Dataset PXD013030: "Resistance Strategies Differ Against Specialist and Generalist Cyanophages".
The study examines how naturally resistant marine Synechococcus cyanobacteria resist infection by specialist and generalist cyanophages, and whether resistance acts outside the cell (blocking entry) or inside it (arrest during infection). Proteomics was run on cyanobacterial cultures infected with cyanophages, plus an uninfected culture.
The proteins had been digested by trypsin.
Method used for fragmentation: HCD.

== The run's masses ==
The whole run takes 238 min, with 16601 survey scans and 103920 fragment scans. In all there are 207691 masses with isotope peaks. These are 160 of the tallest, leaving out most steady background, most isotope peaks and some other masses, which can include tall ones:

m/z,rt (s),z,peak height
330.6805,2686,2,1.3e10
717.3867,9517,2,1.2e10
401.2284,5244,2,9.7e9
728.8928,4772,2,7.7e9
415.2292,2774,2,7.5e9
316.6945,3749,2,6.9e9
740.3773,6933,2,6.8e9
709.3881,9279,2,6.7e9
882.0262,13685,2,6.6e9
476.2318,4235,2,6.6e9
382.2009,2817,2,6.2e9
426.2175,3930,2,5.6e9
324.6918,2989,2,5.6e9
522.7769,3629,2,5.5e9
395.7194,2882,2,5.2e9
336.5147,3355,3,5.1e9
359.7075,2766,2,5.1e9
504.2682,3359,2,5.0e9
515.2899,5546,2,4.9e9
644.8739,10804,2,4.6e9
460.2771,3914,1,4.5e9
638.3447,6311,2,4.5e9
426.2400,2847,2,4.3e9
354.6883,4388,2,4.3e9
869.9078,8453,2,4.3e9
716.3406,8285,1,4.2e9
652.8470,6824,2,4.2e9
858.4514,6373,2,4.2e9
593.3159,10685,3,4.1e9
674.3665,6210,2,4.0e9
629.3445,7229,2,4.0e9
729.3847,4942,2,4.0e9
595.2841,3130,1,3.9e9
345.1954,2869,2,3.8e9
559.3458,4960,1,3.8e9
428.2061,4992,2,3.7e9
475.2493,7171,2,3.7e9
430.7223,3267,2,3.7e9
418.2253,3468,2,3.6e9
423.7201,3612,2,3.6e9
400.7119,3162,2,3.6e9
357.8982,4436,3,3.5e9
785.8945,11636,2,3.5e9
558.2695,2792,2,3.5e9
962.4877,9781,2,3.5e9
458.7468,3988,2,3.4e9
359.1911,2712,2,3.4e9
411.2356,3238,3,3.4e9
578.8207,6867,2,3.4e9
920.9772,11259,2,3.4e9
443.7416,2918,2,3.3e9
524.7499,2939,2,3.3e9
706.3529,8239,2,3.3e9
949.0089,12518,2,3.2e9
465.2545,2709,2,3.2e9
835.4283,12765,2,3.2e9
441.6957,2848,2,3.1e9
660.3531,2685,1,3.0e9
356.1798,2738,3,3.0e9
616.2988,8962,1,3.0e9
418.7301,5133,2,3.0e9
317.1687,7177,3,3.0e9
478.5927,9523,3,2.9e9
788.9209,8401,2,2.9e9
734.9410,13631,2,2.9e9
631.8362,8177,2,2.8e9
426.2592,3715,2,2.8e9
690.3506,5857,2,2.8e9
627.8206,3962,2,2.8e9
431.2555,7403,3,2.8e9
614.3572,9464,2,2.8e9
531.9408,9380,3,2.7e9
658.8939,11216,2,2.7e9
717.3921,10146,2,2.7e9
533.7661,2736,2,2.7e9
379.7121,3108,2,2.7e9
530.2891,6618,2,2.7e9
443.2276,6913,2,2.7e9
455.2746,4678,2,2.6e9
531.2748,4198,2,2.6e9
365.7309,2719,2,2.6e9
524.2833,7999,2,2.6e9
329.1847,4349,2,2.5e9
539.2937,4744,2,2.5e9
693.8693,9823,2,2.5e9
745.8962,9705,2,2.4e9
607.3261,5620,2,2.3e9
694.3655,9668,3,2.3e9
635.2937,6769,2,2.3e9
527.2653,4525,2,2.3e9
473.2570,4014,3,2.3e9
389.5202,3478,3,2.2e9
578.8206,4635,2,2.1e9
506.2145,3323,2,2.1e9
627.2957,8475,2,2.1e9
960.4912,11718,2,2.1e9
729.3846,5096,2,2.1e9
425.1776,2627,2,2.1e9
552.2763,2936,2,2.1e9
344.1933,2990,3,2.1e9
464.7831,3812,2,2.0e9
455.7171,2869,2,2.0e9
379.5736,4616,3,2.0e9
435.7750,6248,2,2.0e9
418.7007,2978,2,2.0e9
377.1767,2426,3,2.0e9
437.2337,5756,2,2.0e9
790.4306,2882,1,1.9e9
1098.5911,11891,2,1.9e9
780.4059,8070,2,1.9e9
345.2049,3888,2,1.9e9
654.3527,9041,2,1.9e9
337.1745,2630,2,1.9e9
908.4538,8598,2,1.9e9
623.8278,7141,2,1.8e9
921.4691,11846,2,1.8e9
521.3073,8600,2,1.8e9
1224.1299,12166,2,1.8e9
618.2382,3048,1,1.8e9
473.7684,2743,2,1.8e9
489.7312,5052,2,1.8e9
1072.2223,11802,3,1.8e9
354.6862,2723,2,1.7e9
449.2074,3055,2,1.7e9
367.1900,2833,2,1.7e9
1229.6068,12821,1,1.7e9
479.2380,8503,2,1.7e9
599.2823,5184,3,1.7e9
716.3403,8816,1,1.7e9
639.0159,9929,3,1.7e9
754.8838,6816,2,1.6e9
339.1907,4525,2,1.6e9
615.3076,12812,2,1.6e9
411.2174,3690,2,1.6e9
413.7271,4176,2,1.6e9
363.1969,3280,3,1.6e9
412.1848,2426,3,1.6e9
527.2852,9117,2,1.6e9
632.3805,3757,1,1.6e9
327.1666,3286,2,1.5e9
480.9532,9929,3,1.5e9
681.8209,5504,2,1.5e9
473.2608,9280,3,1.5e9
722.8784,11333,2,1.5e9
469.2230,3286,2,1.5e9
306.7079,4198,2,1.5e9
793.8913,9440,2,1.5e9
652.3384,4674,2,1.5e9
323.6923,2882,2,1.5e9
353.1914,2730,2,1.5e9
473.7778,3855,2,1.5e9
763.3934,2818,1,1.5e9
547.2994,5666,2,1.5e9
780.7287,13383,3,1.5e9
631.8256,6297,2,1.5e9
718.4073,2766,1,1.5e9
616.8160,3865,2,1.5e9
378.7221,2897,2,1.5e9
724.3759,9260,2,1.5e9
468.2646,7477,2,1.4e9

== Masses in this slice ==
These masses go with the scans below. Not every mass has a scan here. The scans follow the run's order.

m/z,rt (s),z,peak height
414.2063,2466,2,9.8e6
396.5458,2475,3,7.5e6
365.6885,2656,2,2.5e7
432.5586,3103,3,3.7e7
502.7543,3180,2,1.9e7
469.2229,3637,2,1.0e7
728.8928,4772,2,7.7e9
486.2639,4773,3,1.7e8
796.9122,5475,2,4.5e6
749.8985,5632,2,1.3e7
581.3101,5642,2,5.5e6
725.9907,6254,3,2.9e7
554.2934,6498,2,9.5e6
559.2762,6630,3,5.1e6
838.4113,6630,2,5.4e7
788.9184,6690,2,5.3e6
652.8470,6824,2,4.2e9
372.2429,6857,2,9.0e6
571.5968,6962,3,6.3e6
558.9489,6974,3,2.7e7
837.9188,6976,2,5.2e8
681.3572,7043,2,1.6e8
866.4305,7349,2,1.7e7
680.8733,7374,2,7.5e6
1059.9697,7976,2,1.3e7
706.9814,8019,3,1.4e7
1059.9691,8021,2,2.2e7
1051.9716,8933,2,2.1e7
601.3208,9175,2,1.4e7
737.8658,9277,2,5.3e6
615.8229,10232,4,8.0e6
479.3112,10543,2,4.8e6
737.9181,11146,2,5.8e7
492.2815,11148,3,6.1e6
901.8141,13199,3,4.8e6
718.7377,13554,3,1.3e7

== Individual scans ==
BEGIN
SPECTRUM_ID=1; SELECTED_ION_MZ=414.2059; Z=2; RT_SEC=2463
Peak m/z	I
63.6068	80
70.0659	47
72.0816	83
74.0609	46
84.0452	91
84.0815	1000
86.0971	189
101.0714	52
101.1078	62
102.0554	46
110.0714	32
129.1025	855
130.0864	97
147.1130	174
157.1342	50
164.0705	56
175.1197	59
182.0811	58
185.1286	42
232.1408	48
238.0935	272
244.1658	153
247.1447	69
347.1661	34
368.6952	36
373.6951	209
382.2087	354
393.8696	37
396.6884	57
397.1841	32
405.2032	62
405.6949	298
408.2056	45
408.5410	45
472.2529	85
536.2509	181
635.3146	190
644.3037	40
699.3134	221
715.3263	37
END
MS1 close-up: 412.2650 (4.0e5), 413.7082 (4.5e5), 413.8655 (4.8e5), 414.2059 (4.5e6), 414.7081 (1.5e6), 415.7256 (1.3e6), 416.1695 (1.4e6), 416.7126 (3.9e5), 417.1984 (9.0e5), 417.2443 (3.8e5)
Top hit: KYGM[+15.9949]GQK (90%)
Fragment ions:
84.0452	imm. Q-NH3
84.0815	imm. K-NH3
101.0714	imm. Q
101.1078	a1
129.1025	y1-H2O
130.0864	y1-NH3
147.1130	y1
382.2087	parent-CH4SO²⁺
405.2032	parent-H2O²⁺
405.6949	parent-NH3²⁺
472.2529	y5-CH4SO
536.2509	y5
635.3146	y6-CH4SO
699.3134	y6

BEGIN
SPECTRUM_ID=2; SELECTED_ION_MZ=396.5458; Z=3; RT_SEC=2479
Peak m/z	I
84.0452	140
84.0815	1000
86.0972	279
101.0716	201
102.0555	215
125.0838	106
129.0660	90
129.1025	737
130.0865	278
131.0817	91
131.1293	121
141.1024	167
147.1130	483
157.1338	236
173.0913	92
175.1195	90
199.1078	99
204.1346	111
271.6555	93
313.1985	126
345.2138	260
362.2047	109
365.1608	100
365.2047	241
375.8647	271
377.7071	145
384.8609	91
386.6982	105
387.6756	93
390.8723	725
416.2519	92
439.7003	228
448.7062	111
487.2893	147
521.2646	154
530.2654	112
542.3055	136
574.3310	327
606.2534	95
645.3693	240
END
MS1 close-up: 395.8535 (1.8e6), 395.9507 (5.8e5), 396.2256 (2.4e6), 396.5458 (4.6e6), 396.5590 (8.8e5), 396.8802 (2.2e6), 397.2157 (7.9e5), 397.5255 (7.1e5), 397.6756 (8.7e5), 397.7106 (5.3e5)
Top hit: KEEK[+57.0215]EAAPTK (40%) or KE[+57.0215]EKEAAPTK (10%) or KEEKE[+57.0215]AAPTK (10%) or KEE[+57.0215]KEAAPTK (10%) or anything else (30%)
Localization is not certain.
Fragment ions (top candidate):
84.0452	imm. E-H2O
84.0815	imm. K-NH3
102.0555	imm. E
129.1025	y1-H2O
130.0865	y1-NH3
147.1130	y1
345.2138	y3
386.6982	b6²⁺
390.8723	parent-NH3³⁺
416.2519	y4
487.2893	y5
521.2646	b9²⁺
530.2654	y9²⁺

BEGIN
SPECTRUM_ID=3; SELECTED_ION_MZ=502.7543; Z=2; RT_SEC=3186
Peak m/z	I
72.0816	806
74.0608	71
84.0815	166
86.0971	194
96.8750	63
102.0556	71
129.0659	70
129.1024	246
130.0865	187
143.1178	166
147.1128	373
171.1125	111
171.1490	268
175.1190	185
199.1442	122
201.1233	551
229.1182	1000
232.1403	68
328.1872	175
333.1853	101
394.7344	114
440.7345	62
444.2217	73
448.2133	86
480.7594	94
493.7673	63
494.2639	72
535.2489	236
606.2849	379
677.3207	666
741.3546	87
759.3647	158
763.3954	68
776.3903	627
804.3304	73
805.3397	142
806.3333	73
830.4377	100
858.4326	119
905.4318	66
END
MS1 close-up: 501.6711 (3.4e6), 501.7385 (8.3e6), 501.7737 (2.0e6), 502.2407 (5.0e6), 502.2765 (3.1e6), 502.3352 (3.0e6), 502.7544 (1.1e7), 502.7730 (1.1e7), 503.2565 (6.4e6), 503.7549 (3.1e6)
Top hit: VEVAASDSAR (99%)
Fragment ions:
72.0816	imm. V
102.0556	imm. E
143.1178	int. VA-CO
171.1125	int. VA
175.1190	y1
201.1233	a2
229.1182	b2
328.1872	b3
333.1853	y3
448.2133	y4
535.2489	y5
606.2849	y6
677.3207	y7
776.3903	y8
905.4318	y9

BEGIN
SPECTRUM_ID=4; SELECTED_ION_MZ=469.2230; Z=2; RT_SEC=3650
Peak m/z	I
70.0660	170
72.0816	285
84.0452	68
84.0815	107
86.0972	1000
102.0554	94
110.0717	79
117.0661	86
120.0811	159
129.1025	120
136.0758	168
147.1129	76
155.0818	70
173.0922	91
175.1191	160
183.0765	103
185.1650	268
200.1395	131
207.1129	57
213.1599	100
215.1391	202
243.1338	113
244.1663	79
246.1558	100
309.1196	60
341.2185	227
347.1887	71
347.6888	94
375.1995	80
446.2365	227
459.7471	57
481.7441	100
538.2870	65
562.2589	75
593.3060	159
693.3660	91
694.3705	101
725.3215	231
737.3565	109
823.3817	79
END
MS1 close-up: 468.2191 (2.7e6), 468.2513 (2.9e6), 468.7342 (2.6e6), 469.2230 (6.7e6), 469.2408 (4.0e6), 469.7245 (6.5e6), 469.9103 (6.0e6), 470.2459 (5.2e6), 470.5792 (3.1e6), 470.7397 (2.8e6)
Top hit: EAGSFAEAR (99%)
Fragment ions:
84.0452	imm. E-H2O
102.0554	a1
120.0811	imm. F
173.0922	a2
175.1191	y1
183.0765	b2-H2O
246.1558	y2
375.1995	y3
446.2365	y4
593.3060	y5
737.3565	y7

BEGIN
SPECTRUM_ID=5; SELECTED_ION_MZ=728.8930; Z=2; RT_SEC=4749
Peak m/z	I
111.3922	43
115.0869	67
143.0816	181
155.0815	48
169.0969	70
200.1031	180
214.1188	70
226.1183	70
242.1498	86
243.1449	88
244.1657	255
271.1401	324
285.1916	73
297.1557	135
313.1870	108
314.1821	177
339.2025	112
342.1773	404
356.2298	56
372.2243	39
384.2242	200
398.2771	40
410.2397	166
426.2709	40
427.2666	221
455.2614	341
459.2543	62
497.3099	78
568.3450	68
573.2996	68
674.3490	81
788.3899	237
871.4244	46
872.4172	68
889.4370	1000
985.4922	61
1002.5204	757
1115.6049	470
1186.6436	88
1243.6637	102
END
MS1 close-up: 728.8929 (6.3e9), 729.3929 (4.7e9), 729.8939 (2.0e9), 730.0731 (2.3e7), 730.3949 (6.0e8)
Top hit: AAAGALITNTNSQPK (99%)
Fragment ions:
115.0869	a2
143.0816	b2
200.1031	int. AAG
214.1188	b3
226.1183	int. QP
242.1498	int. GAL
243.1449	a4
244.1657	y2
271.1401	b4
313.1870	int. AGAL
314.1821	a5
342.1773	b5
372.2243	y3
427.2666	a6
455.2614	b6
459.2543	y4
568.3450	b7
573.2996	y5
674.3490	y6
788.3899	y7
871.4244	y8-H2O
872.4172	y8-NH3
889.4370	y8
985.4922	y9-NH3
1002.5204	y9
1115.6049	y10
1186.6436	y11
1243.6637	y12

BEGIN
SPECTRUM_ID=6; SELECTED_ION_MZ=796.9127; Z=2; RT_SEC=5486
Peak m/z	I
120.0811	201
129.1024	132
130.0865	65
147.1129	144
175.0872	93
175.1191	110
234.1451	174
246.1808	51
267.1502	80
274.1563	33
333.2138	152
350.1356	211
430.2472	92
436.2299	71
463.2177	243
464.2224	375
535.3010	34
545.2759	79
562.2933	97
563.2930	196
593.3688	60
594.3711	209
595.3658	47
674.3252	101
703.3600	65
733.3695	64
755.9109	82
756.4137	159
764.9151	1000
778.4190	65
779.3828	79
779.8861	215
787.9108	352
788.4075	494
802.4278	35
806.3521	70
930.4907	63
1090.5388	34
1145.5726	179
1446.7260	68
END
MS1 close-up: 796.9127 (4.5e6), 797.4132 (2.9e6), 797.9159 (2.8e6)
Top hit: RSQLAM[+15.9949]VQTNW[+15.9949]VK (90%)
Fragment ions:
129.1024	y1-H2O
130.0865	y1-NH3
147.1129	y1
246.1808	y2
430.2472	y3-H2O
545.2759	y4-NH3
562.2933	y4
674.3252	b11²⁺
703.3600	b6
764.9151	parent-CH4SO²⁺
787.9108	parent-H2O²⁺
788.4075	parent-NH3²⁺
802.4278	b7
930.4907	b8
1090.5388	y9-H2O
1145.5726	b10
1446.7260	b12

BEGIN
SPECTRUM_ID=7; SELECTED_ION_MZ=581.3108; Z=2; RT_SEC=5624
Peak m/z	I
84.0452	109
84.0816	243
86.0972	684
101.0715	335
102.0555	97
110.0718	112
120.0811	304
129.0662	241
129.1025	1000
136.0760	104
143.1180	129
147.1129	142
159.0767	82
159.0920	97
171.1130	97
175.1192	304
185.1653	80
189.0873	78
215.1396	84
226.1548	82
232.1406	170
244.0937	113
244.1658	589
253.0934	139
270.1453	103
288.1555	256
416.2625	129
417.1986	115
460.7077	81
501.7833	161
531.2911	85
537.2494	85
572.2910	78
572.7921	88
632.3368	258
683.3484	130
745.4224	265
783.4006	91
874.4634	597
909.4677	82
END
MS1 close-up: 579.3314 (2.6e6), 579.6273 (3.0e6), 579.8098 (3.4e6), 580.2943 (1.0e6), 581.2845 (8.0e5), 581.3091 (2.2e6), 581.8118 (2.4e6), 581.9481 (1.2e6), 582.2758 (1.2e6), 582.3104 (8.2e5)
Top hit: TK[+58.0055]EITDALGR (65%) or anything else (35%)
Fragment ions:
84.0452	imm. E-H2O
86.0972	imm. L/I
102.0555	imm. E
175.1192	y1
232.1406	y2
270.1453	b2-H2O
288.1555	b2
416.2625	y4
417.1986	b3
531.2911	y5
572.7921	parent-NH3²⁺
632.3368	y6
745.4224	y7
874.4634	y8

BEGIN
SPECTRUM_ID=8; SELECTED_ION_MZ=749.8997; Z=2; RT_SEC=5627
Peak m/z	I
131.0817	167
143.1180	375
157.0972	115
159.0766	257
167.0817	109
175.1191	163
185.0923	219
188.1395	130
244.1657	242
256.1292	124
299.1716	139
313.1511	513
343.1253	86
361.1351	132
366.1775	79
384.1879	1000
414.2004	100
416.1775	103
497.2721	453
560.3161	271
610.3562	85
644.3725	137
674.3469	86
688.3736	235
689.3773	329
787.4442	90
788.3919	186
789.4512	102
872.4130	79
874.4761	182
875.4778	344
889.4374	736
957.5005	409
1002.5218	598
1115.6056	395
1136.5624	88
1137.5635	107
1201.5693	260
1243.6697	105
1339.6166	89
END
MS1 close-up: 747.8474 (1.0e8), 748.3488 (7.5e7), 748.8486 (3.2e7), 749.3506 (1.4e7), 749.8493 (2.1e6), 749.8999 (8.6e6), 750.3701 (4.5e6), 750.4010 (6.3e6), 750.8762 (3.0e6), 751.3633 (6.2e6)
Relative to scan 5, this peptide measures about 42.01 Da heavier. Recurring here: that scan's y2, y6, y7, y8, y9, y10 and y12. Shifted by that mass: that scan's b2 to 185.0923, b3 to 256.1292, b4 to 313.1511, b5 to 384.1879, b6 to 497.2721.
Top hit: [+42.0106]-AAAGALITNTNSQPK (85%) or anything else (15%)
Fragment ions:
157.0972	a2
167.0817	b2-H2O
185.0923	b2
244.1657	y2
256.1292	b3
313.1511	b4
366.1775	b5-H2O
384.1879	b5
497.2721	b6
610.3562	b7
674.3469	y6
788.3919	y7
872.4130	y8-NH3
889.4374	y8
1002.5218	y9
1115.6056	y10
1243.6697	y12

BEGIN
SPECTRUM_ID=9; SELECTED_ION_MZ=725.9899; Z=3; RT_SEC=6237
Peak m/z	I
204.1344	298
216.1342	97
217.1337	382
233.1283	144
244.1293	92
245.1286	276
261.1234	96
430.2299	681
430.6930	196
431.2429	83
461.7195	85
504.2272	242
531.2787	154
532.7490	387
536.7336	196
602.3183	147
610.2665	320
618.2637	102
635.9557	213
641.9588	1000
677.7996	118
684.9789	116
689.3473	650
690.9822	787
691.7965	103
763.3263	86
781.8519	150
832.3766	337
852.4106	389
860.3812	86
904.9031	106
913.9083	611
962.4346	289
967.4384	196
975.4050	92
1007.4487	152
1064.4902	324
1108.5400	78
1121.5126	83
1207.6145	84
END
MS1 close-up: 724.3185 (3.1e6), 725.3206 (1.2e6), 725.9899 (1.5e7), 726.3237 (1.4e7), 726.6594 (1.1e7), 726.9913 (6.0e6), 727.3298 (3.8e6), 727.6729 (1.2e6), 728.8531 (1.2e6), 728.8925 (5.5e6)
Top hit: not identified

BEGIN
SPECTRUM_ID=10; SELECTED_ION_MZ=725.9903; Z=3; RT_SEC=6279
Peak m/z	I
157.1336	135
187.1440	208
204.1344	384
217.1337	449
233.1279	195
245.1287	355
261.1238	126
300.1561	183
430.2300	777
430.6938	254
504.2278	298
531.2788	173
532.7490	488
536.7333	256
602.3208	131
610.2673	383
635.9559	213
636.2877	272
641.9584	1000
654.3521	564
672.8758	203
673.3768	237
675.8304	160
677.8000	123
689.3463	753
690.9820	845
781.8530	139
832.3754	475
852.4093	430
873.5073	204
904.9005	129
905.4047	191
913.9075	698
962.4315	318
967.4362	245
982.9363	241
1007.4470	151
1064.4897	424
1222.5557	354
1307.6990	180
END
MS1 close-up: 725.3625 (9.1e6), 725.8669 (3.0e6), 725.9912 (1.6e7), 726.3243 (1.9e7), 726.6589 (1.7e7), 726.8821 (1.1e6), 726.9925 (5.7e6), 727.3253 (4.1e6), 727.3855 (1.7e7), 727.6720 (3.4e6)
Top hit: [+57.0215]-AFEPTQEEETYSM[+15.9949]VTANR (30%) or anything else (70%)
Fragment ions:
689.3463	y6-H2O

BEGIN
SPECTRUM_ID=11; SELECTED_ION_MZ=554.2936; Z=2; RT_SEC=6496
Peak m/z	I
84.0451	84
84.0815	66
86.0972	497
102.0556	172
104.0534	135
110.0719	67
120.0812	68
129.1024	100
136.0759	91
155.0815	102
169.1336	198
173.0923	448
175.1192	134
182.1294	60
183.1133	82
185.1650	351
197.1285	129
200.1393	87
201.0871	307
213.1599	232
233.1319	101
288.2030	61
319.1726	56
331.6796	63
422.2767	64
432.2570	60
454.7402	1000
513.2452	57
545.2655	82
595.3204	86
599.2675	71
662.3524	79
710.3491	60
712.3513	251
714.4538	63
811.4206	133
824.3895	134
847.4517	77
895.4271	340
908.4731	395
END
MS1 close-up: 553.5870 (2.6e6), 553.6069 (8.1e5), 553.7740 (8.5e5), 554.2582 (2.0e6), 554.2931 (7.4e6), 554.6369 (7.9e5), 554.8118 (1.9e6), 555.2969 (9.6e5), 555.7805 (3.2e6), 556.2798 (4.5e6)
Top hit: VLANDYLSGR (99%)
Fragment ions:
86.0972	imm. L/I
136.0759	imm. Y
175.1192	y1
185.1650	a2
213.1599	b2
319.1726	y3
432.2570	y4
595.3204	y5
710.3491	y6
824.3895	y7
895.4271	y8

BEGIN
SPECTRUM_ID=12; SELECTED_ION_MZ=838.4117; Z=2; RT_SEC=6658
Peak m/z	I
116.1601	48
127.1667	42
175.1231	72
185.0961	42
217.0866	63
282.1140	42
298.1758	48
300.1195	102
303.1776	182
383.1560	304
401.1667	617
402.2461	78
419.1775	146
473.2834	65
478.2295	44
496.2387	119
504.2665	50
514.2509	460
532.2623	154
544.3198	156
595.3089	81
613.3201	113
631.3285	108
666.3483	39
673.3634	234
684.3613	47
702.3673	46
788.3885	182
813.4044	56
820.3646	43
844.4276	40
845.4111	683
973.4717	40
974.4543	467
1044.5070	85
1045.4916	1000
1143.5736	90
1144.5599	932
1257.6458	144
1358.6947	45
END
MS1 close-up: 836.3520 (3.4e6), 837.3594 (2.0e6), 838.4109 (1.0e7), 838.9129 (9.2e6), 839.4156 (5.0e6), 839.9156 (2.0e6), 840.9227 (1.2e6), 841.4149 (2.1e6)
Top hit: DTTTIVAEGN[+0.9840]EAAVGAR (99%)
Fragment ions:
300.1195	b3-H2O
303.1776	y3
401.1667	b4-H2O
402.2461	y4
419.1775	b4
473.2834	y5
504.2665	a5
514.2509	b5-H2O
532.2623	b5
544.3198	y6
613.3201	b6-H2O
631.3285	b6
673.3634	y7
684.3613	b7-H2O
702.3673	b7
788.3885	y8
813.4044	b8-H2O
845.4111	y9
974.4543	y10
1045.4916	y11
1144.5599	y12
1257.6458	y13
1358.6947	y14

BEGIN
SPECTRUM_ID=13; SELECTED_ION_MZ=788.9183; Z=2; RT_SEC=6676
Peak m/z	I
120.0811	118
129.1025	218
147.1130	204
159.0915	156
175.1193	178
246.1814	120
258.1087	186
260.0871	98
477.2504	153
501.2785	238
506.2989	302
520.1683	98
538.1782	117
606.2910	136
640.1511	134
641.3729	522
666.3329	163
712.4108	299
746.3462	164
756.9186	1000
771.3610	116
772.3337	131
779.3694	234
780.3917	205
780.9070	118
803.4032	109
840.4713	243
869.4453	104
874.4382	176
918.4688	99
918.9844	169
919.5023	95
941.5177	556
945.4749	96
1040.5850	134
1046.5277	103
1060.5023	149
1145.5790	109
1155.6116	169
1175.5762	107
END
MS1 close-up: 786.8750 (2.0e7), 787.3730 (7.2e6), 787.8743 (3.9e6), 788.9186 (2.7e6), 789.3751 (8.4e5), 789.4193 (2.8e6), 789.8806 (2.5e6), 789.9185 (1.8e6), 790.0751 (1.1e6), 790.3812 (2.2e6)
Against scan 6, the neutral mass is about 15.99 Da lighter. Shared peaks include scan 6's b10, y1 and y2. Moved by the same mass, divided by the ion's charge: scan 6's b11²⁺ to 666.3329.
Top hit: RSQLAM[+15.9949]VQTNWVK (90%)
Fragment ions:
129.1025	y1-H2O
147.1130	y1
159.0915	imm. W
246.1814	y2
666.3329	b11²⁺
756.9186	parent-CH4SO²⁺
780.3917	parent-NH3²⁺
1145.5790	b10

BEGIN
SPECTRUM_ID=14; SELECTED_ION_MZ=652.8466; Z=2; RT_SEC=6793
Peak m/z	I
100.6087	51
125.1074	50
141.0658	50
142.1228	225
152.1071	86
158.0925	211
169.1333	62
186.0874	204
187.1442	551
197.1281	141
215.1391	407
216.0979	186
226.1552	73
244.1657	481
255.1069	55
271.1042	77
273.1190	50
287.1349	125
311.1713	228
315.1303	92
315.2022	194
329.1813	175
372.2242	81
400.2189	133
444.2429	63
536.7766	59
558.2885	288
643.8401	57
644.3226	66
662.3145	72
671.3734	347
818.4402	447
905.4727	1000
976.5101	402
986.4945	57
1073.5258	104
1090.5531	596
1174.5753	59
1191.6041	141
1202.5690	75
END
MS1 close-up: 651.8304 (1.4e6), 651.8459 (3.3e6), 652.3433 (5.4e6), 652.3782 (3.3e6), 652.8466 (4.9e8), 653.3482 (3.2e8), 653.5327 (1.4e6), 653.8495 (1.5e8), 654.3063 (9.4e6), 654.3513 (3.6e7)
Top hit: LTNASFINEAPK (99%)
Fragment ions:
158.0925	int. NA-CO
186.0874	int. NA
187.1442	a2
197.1281	b2-H2O
215.1391	b2
216.0979	int. TN
226.1552	y2-H2O
244.1657	y2
255.1069	int. NAS-H2O
273.1190	int. NAS
287.1349	int. TNA
311.1713	b3-H2O
315.1303	int. NEA
315.2022	y3
329.1813	b3
372.2242	a4
400.2189	b4
444.2429	y4
536.7766	y10-H2O²⁺
558.2885	y5
643.8401	parent-H2O²⁺
671.3734	y6
818.4402	y7
905.4727	y8
976.5101	y9
1073.5258	y10-NH3
1090.5531	y10
1174.5753	y11-NH3
1191.6041	y11

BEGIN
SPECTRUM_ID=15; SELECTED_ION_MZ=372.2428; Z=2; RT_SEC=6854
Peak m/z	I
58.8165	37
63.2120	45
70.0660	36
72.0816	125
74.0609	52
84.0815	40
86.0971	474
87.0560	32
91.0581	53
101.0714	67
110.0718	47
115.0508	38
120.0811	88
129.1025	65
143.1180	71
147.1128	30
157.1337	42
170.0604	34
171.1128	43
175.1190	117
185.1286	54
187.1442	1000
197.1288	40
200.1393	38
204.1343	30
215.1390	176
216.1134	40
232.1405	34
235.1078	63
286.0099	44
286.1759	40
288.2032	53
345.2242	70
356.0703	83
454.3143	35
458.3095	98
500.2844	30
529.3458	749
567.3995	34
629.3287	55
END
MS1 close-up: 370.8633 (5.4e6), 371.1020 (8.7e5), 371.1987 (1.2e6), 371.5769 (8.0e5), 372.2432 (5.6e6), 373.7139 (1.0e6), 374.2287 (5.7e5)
Top hit: TIVAALR (45%) or anything else (55%)
Fragment ions:
72.0816	imm. V
74.0609	a1
86.0971	imm. L/I
143.1180	int. VA-CO
157.1337	int. AL-CO
171.1128	int. VA
175.1190	y1
185.1286	int. AL
187.1442	a2
197.1288	b2-H2O
215.1390	b2
288.2032	y2
529.3458	y5

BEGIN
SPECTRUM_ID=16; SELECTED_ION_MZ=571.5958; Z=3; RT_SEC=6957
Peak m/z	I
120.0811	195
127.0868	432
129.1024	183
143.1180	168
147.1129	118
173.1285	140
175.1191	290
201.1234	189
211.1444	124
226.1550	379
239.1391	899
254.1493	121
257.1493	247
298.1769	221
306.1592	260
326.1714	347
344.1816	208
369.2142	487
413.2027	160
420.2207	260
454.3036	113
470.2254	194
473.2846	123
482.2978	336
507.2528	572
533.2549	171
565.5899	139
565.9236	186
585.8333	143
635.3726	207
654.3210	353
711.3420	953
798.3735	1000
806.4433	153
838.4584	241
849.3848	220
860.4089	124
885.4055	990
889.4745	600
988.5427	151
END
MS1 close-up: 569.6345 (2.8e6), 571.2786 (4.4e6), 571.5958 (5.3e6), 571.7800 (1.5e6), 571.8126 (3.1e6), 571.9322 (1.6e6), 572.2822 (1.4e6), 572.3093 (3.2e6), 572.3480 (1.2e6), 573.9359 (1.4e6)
Top hit: DTTTIVAEGNEAAVGAR plus a calcium ion in place of two protons (+37.947 Da), site not determined (25%) or anything else (75%)
Fragment ions:
175.1191	y1
473.2846	y5
533.2549	y16³⁺
565.5899	parent-H2O³⁺
565.9236	parent-NH3³⁺

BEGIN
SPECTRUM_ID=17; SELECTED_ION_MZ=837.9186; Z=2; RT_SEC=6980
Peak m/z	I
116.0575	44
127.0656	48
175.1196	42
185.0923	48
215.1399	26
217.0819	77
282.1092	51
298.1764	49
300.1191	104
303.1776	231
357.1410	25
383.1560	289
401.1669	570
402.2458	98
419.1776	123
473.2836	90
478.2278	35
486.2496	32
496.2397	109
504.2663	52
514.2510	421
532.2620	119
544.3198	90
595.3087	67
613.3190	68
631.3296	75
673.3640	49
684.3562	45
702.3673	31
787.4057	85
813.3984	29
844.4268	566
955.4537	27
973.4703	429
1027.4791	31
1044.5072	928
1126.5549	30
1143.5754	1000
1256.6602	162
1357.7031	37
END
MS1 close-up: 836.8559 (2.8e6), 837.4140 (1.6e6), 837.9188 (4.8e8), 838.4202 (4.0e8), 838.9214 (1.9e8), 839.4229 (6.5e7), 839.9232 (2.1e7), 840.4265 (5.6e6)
Compared with scan 12, the neutral mass is about 0.99 Da lighter. Shared peaks include that scan's b5, b6, b7, y3, y4, y5, y6 and y7. Shifted by that mass: scan 12's y8 to 787.4057, y9 to 844.4268, y10 to 973.4703, y11 to 1044.5072, y12 to 1143.5754.
Top hit: DTTTIVAEGNEAAVGAR (99%)
Fragment ions:
175.1196	y1
215.1399	int. TI
217.0819	b2
300.1191	b3-H2O
303.1776	y3
401.1669	b4-H2O
402.2458	y4
419.1776	b4
473.2836	y5
504.2663	a5
514.2510	b5-H2O
532.2620	b5
544.3198	y6
613.3190	b6-H2O
631.3296	b6
673.3640	y7
684.3562	b7-H2O
702.3673	b7
787.4057	y8
813.3984	b8-H2O
844.4268	y9
955.4537	y10-H2O
973.4703	y10
1027.4791	y11-NH3
1044.5072	y11
1126.5549	y12-NH3
1143.5754	y12
1256.6602	y13
1357.7031	y14

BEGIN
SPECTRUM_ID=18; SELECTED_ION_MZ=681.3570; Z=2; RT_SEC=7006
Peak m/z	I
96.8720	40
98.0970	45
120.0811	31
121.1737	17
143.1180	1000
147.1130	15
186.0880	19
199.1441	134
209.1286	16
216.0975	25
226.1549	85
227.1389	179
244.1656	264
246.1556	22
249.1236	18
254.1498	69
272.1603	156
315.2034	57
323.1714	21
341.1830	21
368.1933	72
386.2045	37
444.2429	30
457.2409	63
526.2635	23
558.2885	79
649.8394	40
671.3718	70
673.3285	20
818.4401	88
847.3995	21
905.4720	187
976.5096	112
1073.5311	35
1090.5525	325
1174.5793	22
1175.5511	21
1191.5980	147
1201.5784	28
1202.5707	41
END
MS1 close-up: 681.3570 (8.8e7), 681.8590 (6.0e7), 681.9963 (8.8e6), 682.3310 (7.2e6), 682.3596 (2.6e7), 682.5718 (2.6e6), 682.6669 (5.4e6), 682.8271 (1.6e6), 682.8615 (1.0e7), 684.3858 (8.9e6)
Compared with scan 14, the neutral mass is about 57.02 Da heavier. The peaks in common include scan 14's y4, y5, y6, y7, y8, y9, y10 and y11. Shifted by that mass: that scan's b2 to 272.1603, b3 to 386.2045, b4 to 457.2409.
Top hit: [+57.0215]-LTNASFINEAPK (80%) or anything else (20%)
Fragment ions:
120.0811	imm. F
143.1180	a1
147.1130	y1
186.0880	int. NA
216.0975	int. TN
226.1549	y2-H2O
227.1389	y2-NH3
244.1656	y2
254.1498	b2-H2O
272.1603	b2
315.2034	y3
368.1933	b3-H2O
386.2045	b3
444.2429	y4
457.2409	b4
526.2635	b5-H2O
558.2885	y5
671.3718	y6
673.3285	b6-H2O
818.4401	y7
905.4720	y8
976.5096	y9
1073.5311	y10-NH3
1090.5525	y10
1174.5793	y11-NH3
1191.5980	y11

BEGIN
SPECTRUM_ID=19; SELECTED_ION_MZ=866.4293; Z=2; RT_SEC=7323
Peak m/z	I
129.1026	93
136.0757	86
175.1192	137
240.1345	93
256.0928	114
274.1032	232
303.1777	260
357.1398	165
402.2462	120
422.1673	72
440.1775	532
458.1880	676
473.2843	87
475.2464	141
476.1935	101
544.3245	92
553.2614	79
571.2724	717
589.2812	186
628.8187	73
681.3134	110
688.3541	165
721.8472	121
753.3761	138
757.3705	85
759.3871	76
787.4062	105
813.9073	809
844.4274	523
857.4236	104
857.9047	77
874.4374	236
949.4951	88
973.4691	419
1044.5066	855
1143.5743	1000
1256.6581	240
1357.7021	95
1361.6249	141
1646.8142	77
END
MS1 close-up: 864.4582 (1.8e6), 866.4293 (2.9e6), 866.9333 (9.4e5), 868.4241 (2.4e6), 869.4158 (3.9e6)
Against scan 17, this peptide measures about 57.02 Da heavier. The peaks in common include scan 17's y6, y8, y9, y10, y11, y12, y13 and y14. Shifted by that mass: that scan's b2 to 274.1032, b4 to 476.1935, b5 to 589.2812, b6 to 688.3541, b7 to 759.3871.
Top hit: [+57.0215]-DTTTIVAEGNEAAVGAR (60%) or D[+57.0215]TTTIVAEGNEAAVGAR (15%) or anything else (25%)
Localization is not certain.
Fragment ions (top candidate):
175.1192	y1
256.0928	b2-H2O
274.1032	b2
303.1777	y3
357.1398	b3-H2O
402.2462	y4
458.1880	b4-H2O
473.2843	y5
476.1935	b4
544.3245	y6
571.2724	b5-H2O
589.2812	b5
688.3541	b6
759.3871	b7
787.4062	y8
844.4274	y9
857.4236	parent-H2O²⁺
973.4691	y10
1044.5066	y11
1143.5743	y12
1256.6581	y13
1357.7021	y14

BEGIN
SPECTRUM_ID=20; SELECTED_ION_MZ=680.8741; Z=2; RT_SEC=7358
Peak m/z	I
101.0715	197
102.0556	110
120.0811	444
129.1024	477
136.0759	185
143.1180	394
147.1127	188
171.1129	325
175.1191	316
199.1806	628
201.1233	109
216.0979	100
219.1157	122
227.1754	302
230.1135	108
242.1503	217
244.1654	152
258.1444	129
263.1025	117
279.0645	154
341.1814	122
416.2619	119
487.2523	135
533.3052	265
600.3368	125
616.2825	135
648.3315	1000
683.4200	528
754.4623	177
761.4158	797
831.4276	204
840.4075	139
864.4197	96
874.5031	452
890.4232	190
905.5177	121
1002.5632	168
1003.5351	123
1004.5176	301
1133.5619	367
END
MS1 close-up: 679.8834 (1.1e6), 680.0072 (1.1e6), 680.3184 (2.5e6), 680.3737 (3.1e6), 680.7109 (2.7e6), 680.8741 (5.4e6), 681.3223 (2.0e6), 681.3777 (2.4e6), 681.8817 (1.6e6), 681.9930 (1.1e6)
Top hit: LGSTQLIN[+0.9840]GTISR (99%)
Fragment ions:
101.0715	imm. Q
143.1180	a2
171.1129	b2
175.1191	y1
199.1806	int. LI-CO
201.1233	int. IS
227.1754	int. LI
230.1135	int. TQ
242.1503	int. QL
258.1444	b3
341.1814	b4-H2O
487.2523	b5
533.3052	y5
600.3368	b6
648.3315	y6
761.4158	y7
874.5031	y8
1002.5632	y9

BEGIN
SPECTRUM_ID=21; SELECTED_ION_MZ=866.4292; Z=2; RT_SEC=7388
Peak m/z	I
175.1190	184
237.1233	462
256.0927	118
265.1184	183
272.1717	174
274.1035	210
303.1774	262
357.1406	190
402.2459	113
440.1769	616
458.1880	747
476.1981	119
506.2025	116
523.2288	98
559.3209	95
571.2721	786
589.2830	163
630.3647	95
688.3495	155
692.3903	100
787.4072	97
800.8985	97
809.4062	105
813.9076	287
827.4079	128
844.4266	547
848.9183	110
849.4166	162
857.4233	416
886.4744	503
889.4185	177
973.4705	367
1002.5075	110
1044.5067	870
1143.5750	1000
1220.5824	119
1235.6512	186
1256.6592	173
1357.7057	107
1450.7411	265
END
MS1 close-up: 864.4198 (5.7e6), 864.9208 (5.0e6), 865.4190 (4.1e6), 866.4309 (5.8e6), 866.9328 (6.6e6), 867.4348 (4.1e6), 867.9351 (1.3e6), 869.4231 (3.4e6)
Against scan 17, this peptide measures about 57.02 Da heavier. Recurring here: scan 17's y4, y8, y9, y10, y11, y12, y13 and y14. Moved by the same mass: scan 17's b2 to 274.1035, b4 to 476.1981, b5 to 589.2830, b6 to 688.3495.
Top hit: [+57.0215]-DTTTIVAEGNEAAVGAR (50%) or D[+57.0215]TTTIVAEGNEAAVGAR (20%) or anything else (30%)
Localization is not certain.
Fragment ions (top candidate):
175.1190	y1
256.0927	b2-H2O
274.1035	b2
303.1774	y3
357.1406	b3-H2O
402.2459	y4
458.1880	b4-H2O
476.1981	b4
571.2721	b5-H2O
589.2830	b5
688.3495	b6
787.4072	y8
827.4079	y9-NH3
844.4266	y9
857.4233	parent-H2O²⁺
973.4705	y10
1044.5067	y11
1143.5750	y12
1256.6592	y13
1357.7057	y14

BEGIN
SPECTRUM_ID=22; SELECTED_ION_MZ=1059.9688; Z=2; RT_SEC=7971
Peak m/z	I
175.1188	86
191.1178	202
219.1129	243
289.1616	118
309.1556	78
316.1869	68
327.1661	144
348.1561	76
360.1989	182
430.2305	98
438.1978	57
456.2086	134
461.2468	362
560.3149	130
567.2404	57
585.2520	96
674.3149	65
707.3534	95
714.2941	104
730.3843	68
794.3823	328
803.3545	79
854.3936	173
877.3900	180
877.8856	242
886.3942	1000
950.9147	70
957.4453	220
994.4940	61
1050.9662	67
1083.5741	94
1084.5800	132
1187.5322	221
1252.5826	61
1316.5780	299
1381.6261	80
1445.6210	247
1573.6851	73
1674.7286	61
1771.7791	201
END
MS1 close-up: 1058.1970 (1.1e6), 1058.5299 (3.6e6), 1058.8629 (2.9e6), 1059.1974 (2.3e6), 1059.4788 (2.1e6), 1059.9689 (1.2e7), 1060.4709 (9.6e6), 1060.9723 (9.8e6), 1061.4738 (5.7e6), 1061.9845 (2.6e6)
Top hit: AFEPTQEEETYSM[+15.9949]VTANR (99%)
Fragment ions:
175.1188	y1
191.1178	a2
219.1129	b2
289.1616	y2
309.1556	int. PTQ-H2O
327.1661	int. PTQ
348.1561	b3
360.1989	y3
456.2086	int. EPTQ
461.2468	y4
560.3149	y5
585.2520	int. PTQEE
674.3149	b6
707.3534	y6
714.2941	int. PTQEEE
730.3843	y7-CH4SO
794.3823	y7
803.3545	b7
854.3936	y15-CH4SO²⁺
877.3900	y15-H2O²⁺
877.8856	y15-NH3²⁺
886.3942	y15²⁺
950.9147	y16²⁺
957.4453	y8
994.4940	y9-CH4SO
1050.9662	parent-H2O²⁺
1187.5322	y10
1252.5826	y11-CH4SO
1316.5780	y11
1381.6261	y12-CH4SO
1445.6210	y12
1573.6851	y13
1674.7286	y14
1771.7791	y15

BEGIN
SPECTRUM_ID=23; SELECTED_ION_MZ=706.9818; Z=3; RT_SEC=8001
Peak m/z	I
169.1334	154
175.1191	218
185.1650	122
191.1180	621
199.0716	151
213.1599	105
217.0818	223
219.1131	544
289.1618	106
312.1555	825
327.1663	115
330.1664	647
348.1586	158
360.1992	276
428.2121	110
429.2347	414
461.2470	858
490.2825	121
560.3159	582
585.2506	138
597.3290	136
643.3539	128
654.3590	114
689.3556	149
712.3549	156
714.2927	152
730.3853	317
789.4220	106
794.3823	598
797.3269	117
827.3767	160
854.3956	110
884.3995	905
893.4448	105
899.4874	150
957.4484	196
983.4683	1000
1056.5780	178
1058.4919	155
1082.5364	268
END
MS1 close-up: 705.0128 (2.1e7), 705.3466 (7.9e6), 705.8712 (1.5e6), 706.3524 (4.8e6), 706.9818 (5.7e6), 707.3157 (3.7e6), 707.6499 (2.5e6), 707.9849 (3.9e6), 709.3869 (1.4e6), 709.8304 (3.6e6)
Same neutral mass as scan 22, in a different charge state. Shared peaks include that scan's b3, y1, y2, y3, y4, y5, y7 and y8.
Top hit: AFEPTQEEETYSM[+15.9949]VTANR (99%)
Fragment ions:
175.1191	y1
191.1180	a2
219.1131	b2
289.1618	y2
327.1663	int. PTQ
348.1586	b3
360.1992	y3
461.2470	y4
560.3159	y5
585.2506	int. PTQEE
643.3539	y6-CH4SO
714.2927	int. PTQEEE
730.3853	y7-CH4SO
794.3823	y7
893.4448	y8-CH4SO
957.4484	y8
1058.4919	y9
Probably co-isolated: DTLVVGDDTFTTK (2+, m/z 706.35): b2 217.0818, b3 330.1664, b4 429.2347, y5 597.3290, y6 712.3549, y7 827.3767, y8 884.3995, y9 983.4683, y10 1082.5364

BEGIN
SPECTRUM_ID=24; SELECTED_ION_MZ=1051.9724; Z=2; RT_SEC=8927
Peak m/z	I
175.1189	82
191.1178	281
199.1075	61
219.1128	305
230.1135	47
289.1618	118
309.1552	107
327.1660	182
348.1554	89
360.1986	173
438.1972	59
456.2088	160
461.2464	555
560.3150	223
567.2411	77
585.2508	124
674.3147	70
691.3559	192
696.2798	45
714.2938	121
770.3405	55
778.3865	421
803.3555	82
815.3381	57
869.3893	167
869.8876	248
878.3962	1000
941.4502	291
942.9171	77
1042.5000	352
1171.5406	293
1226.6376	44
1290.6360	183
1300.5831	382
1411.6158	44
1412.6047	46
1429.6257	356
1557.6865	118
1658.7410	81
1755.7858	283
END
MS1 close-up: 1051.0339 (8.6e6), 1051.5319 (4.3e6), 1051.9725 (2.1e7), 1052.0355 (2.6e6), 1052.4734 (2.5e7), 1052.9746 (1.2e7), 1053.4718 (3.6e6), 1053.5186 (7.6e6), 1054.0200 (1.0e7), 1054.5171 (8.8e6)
Relative to scan 22, this peptide measures about 15.99 Da lighter. Recurring here: that scan's b3, b6, b7, y1, y2, y3, y4 and y5. Moved by the same mass: scan 22's y6 to 691.3559, y7 to 778.3865, y8 to 941.4502, y10 to 1171.5406, y11 to 1300.5831.
Top hit: AFEPTQEEETYSMVTANR (99%)
Fragment ions:
175.1189	y1
191.1178	a2
199.1075	int. PT
219.1128	b2
230.1135	int. TQ
289.1618	y2
309.1552	int. PTQ-H2O
327.1660	int. PTQ
348.1554	b3
360.1986	y3
456.2088	int. EPTQ
461.2464	y4
560.3150	y5
585.2508	int. PTQEE
674.3147	b6
691.3559	y6
714.2938	int. PTQEEE
770.3405	y13-H2O²⁺
778.3865	y7
803.3555	b7
869.3893	y15-H2O²⁺
869.8876	y15-NH3²⁺
878.3962	y15²⁺
941.4502	y8
942.9171	y16²⁺
1042.5000	y9
1171.5406	y10
1300.5831	y11
1411.6158	y12-H2O
1429.6257	y12
1557.6865	y13
1658.7410	y14
1755.7858	y15

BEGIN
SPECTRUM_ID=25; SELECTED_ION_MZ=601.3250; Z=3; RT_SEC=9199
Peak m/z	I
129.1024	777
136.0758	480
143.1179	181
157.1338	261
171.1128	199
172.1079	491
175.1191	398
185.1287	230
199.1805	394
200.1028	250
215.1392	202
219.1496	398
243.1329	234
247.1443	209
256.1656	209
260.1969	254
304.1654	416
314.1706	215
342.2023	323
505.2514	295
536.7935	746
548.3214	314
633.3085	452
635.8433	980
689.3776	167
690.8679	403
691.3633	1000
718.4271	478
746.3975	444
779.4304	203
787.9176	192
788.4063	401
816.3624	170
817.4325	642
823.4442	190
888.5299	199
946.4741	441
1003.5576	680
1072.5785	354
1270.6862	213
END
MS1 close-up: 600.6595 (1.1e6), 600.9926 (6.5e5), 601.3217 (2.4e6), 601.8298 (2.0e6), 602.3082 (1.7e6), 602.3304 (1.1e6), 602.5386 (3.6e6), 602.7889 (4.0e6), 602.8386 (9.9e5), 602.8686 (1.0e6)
Top hit: GVFVQPTPFEEIRGPK as its M+1 isotope (45%) or GVFVQ[+0.9840]PTPFEEIRGPK (15%) or anything else (40%)
Either deamidation, or the instrument picked a heavier isotope.
Fragment ions (top candidate):
129.1024	a2
304.1654	b3
536.7935	y9²⁺
635.8433	y11²⁺
690.8679	y12-H2O²⁺
691.3633	y12-NH3²⁺
1072.5785	y9
1270.6862	y11

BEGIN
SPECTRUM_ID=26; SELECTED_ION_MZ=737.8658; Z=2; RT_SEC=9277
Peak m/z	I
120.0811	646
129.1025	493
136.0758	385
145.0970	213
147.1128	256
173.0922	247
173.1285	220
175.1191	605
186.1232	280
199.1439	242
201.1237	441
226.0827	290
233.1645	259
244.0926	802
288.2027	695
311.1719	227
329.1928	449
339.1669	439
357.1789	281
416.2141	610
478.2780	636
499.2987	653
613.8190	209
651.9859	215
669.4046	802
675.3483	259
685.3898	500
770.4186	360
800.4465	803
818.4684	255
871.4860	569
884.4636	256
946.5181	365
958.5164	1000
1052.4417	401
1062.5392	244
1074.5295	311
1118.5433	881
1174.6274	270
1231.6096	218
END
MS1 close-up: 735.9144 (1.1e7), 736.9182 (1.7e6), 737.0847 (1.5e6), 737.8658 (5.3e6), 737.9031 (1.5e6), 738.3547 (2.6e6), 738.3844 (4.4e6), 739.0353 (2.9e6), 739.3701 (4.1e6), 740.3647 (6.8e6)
Top hit: ENLC[+57.0215]SAMGIGIGPR (90%)
Fragment ions:
175.1191	y1
226.0827	b2-H2O
244.0926	b2
329.1928	y3
339.1669	b3-H2O
357.1789	b3
499.2987	y5
669.4046	y7
800.4465	y8
871.4860	y9
958.5164	y10
1118.5433	y11

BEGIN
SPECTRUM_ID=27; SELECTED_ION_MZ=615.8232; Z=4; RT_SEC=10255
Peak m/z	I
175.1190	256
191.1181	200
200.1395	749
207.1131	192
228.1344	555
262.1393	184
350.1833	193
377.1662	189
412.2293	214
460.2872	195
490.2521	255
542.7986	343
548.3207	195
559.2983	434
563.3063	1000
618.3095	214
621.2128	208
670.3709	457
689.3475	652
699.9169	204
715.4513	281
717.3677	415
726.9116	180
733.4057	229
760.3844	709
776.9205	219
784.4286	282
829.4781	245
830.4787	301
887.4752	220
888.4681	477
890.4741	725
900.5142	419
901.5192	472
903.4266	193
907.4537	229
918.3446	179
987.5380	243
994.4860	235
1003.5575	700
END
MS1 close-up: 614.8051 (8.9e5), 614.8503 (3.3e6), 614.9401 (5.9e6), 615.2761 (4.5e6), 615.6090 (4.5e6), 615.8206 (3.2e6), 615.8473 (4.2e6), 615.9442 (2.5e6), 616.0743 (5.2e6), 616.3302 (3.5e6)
Top hit: no peptide assigned

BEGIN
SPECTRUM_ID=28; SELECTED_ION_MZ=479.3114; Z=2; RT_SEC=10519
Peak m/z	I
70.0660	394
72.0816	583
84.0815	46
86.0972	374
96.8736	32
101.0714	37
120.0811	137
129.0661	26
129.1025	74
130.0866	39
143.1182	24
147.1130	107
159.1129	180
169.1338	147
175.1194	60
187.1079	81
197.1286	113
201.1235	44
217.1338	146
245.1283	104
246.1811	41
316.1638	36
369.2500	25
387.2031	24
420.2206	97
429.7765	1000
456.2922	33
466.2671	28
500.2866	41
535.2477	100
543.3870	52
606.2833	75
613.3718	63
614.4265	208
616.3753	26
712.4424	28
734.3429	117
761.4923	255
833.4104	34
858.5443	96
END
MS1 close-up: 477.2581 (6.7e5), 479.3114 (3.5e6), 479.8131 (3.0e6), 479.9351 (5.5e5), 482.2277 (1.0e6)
Top hit: VPFAALLVK (99%)
Fragment ions:
70.0660	imm. P
72.0816	imm. V
84.0815	imm. K-NH3
86.0972	imm. L/I
120.0811	imm. F
129.1025	y1-H2O
130.0866	y1-NH3
147.1130	y1
169.1338	a2
197.1286	b2
217.1338	int. PF-CO
245.1283	int. PF
246.1811	y2
316.1638	int. PFA
369.2500	int. AALL
387.2031	int. PFAA
429.7765	y8²⁺
500.2866	int. PFAAL
543.3870	y5
613.3718	int. PFAALL
614.4265	y6
712.4424	b7
761.4923	y7
858.5443	y8

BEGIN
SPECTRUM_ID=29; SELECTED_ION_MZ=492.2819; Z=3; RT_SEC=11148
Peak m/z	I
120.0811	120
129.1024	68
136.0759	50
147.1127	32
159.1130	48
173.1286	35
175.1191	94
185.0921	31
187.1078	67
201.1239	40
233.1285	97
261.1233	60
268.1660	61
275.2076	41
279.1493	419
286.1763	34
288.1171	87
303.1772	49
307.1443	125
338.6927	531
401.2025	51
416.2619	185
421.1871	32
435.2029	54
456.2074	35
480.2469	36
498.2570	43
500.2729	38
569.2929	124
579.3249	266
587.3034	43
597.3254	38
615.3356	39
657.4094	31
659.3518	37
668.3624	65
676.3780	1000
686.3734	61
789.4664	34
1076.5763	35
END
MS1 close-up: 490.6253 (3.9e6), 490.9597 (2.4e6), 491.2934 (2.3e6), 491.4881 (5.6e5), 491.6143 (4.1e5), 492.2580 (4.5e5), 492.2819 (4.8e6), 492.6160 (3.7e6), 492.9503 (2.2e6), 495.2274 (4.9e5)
Top hit: VSVLSEALPYIQR (99%)
Fragment ions:
136.0759	imm. Y
159.1130	a2
173.1286	int. LS-CO
175.1191	y1
187.1078	b2
201.1239	int. LS
233.1285	int. PY-CO
261.1233	int. PY
268.1660	b3-H2O
286.1763	b3
288.1171	int. SEA
303.1772	y2
338.6927	y5²⁺
401.2025	int. LSEA
416.2619	y3
579.3249	y4
597.3254	b6-H2O
615.3356	b6
659.3518	y5-NH3
668.3624	b7-H2O
676.3780	y5
686.3734	b7
789.4664	y6
1076.5763	y9

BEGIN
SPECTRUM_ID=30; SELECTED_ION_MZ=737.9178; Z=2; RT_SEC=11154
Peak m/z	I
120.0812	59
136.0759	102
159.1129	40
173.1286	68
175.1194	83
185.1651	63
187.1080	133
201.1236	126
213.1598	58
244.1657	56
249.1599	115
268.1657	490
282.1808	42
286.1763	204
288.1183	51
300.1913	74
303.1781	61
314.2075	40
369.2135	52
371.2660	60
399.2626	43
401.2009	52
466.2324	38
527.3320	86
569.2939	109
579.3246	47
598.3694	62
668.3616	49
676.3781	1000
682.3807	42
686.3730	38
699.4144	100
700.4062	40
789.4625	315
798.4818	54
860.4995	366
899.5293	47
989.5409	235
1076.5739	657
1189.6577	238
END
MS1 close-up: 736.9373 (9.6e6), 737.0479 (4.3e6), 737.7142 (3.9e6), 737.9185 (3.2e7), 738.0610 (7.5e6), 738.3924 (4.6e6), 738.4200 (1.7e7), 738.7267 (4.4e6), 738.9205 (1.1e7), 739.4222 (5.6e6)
The same neutral mass as scan 29, at another charge and at about the same time. The peaks in common include scan 29's b3, b7, y1, y2, y4, y5, y6 and y9.
Top hit: VSVLSEALPYIQR (99%)
Fragment ions:
136.0759	imm. Y
159.1129	a2
173.1286	int. LS-CO
175.1194	y1
185.1651	int. VL-CO
187.1080	b2
201.1236	int. LS
213.1598	int. VL
268.1657	b3-H2O
282.1808	int. ALP
286.1763	b3
288.1183	int. SEA
300.1913	int. SVL
303.1781	y2
371.2660	a4
399.2626	b4
401.2009	int. LSEA
579.3246	y4
668.3616	b7-H2O
676.3781	y5
686.3730	b7
789.4625	y6
860.4995	y7
989.5409	y8
1076.5739	y9
1189.6577	y10

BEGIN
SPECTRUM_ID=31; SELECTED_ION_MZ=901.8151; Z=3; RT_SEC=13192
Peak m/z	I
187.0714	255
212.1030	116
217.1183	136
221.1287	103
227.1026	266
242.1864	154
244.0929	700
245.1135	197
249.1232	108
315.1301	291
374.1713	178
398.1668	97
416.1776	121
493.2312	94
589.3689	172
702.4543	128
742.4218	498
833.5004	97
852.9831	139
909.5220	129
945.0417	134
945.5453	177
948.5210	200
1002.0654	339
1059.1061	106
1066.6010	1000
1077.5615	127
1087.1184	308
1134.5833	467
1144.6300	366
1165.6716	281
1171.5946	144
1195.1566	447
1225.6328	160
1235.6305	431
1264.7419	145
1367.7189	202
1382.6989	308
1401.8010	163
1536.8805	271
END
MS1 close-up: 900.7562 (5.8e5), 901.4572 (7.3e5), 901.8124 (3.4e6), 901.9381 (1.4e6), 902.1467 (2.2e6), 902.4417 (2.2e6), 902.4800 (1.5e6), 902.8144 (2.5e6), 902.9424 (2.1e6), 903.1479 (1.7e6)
Top hit: DAGATDGLNALFGVHVVPNLPGGSVGIR (99%)
Fragment ions:
187.0714	b2
212.1030	int. PN
244.0929	b3
315.1301	b4
398.1668	b5-H2O
416.1776	b5
742.4218	y8
852.9831	y17²⁺
909.5220	y18²⁺
945.0417	y19²⁺
945.5453	y19²⁺+i
1002.0654	y20²⁺
1066.6010	y11
1087.1184	y22²⁺
1144.6300	y23²⁺
1165.6716	y12
1171.5946	b25-NH3²⁺
1195.1566	y24²⁺
1264.7419	y13
1401.8010	y14

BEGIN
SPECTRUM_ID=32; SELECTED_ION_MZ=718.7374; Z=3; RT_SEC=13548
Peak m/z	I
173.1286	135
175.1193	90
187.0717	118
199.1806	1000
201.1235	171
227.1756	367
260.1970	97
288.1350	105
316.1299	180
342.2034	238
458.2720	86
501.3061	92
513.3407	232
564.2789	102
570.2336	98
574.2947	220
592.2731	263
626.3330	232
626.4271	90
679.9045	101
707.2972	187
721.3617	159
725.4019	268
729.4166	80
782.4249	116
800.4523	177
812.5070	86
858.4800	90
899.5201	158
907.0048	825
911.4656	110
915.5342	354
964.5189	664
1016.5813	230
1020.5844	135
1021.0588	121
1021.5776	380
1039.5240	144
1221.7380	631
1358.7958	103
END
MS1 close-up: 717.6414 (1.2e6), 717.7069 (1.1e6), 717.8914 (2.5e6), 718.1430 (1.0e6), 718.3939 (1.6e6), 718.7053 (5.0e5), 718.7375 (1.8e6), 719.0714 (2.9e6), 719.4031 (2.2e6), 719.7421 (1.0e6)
Top hit: LLDPDELHPLAQWLGPVLK (99%)
Fragment ions:
199.1806	a2
227.1756	b2
260.1970	y2
342.2034	b3
513.3407	y5
592.2731	int. PDELH
626.4271	y6
679.9045	y12²⁺
812.5070	y7
858.4800	y15²⁺
907.0048	y16²⁺
964.5189	y17²⁺
1021.0588	y18²⁺
1221.7380	y11
1358.7958	y12

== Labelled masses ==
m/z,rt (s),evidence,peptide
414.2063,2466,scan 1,KYGM[+15.9949]GQK
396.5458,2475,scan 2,KEEK[+57.0215]EAAPTK (only a guess)
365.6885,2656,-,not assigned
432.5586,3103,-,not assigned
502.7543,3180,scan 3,VEVAASDSAR
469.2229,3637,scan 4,EAGSFAEAR
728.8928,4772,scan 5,AAAGALITNTNSQPK
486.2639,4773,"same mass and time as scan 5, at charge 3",AAAGALITNTNSQPK
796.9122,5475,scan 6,RSQLAM[+15.9949]VQTNW[+15.9949]VK
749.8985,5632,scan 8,[+42.0106]-AAAGALITNTNSQPK
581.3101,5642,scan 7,TK[+58.0055]EITDALGR (uncertain)
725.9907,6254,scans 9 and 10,[+57.0215]-AFEPTQEEETYSM[+15.9949]VTANR (only a guess)
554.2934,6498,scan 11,VLANDYLSGR
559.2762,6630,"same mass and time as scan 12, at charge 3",DTTTIVAEGN[+0.9840]EAAVGAR
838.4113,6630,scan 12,DTTTIVAEGN[+0.9840]EAAVGAR
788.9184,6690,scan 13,RSQLAM[+15.9949]VQTNWVK
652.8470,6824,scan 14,LTNASFINEAPK
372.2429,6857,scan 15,TIVAALR (only a guess)
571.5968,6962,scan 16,DTTTIVAEGNEAAVGAR with a calcium ion in place of two protons (+37.947 Da); the site is not settled (only a guess)
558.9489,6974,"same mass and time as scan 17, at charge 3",DTTTIVAEGNEAAVGAR
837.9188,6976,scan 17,DTTTIVAEGNEAAVGAR
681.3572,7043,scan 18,[+57.0215]-LTNASFINEAPK (uncertain)
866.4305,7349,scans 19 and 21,[+57.0215]-DTTTIVAEGNEAAVGAR (uncertain)
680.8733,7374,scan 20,LGSTQLIN[+0.9840]GTISR
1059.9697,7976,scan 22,AFEPTQEEETYSM[+15.9949]VTANR
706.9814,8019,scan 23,AFEPTQEEETYSM[+15.9949]VTANR
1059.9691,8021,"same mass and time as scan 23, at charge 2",AFEPTQEEETYSM[+15.9949]VTANR
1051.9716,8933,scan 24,AFEPTQEEETYSMVTANR
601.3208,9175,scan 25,GVFVQPTPFEEIRGPK as its M+1 isotope (only a guess)
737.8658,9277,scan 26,ENLC[+57.0215]SAMGIGIGPR
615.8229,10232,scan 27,not assigned
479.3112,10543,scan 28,VPFAALLVK
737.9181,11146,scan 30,VSVLSEALPYIQR
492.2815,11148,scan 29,VSVLSEALPYIQR
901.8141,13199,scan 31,DAGATDGLNALFGVHVVPNLPGGSVGIR
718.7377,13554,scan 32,LLDPDELHPLAQWLGPVLK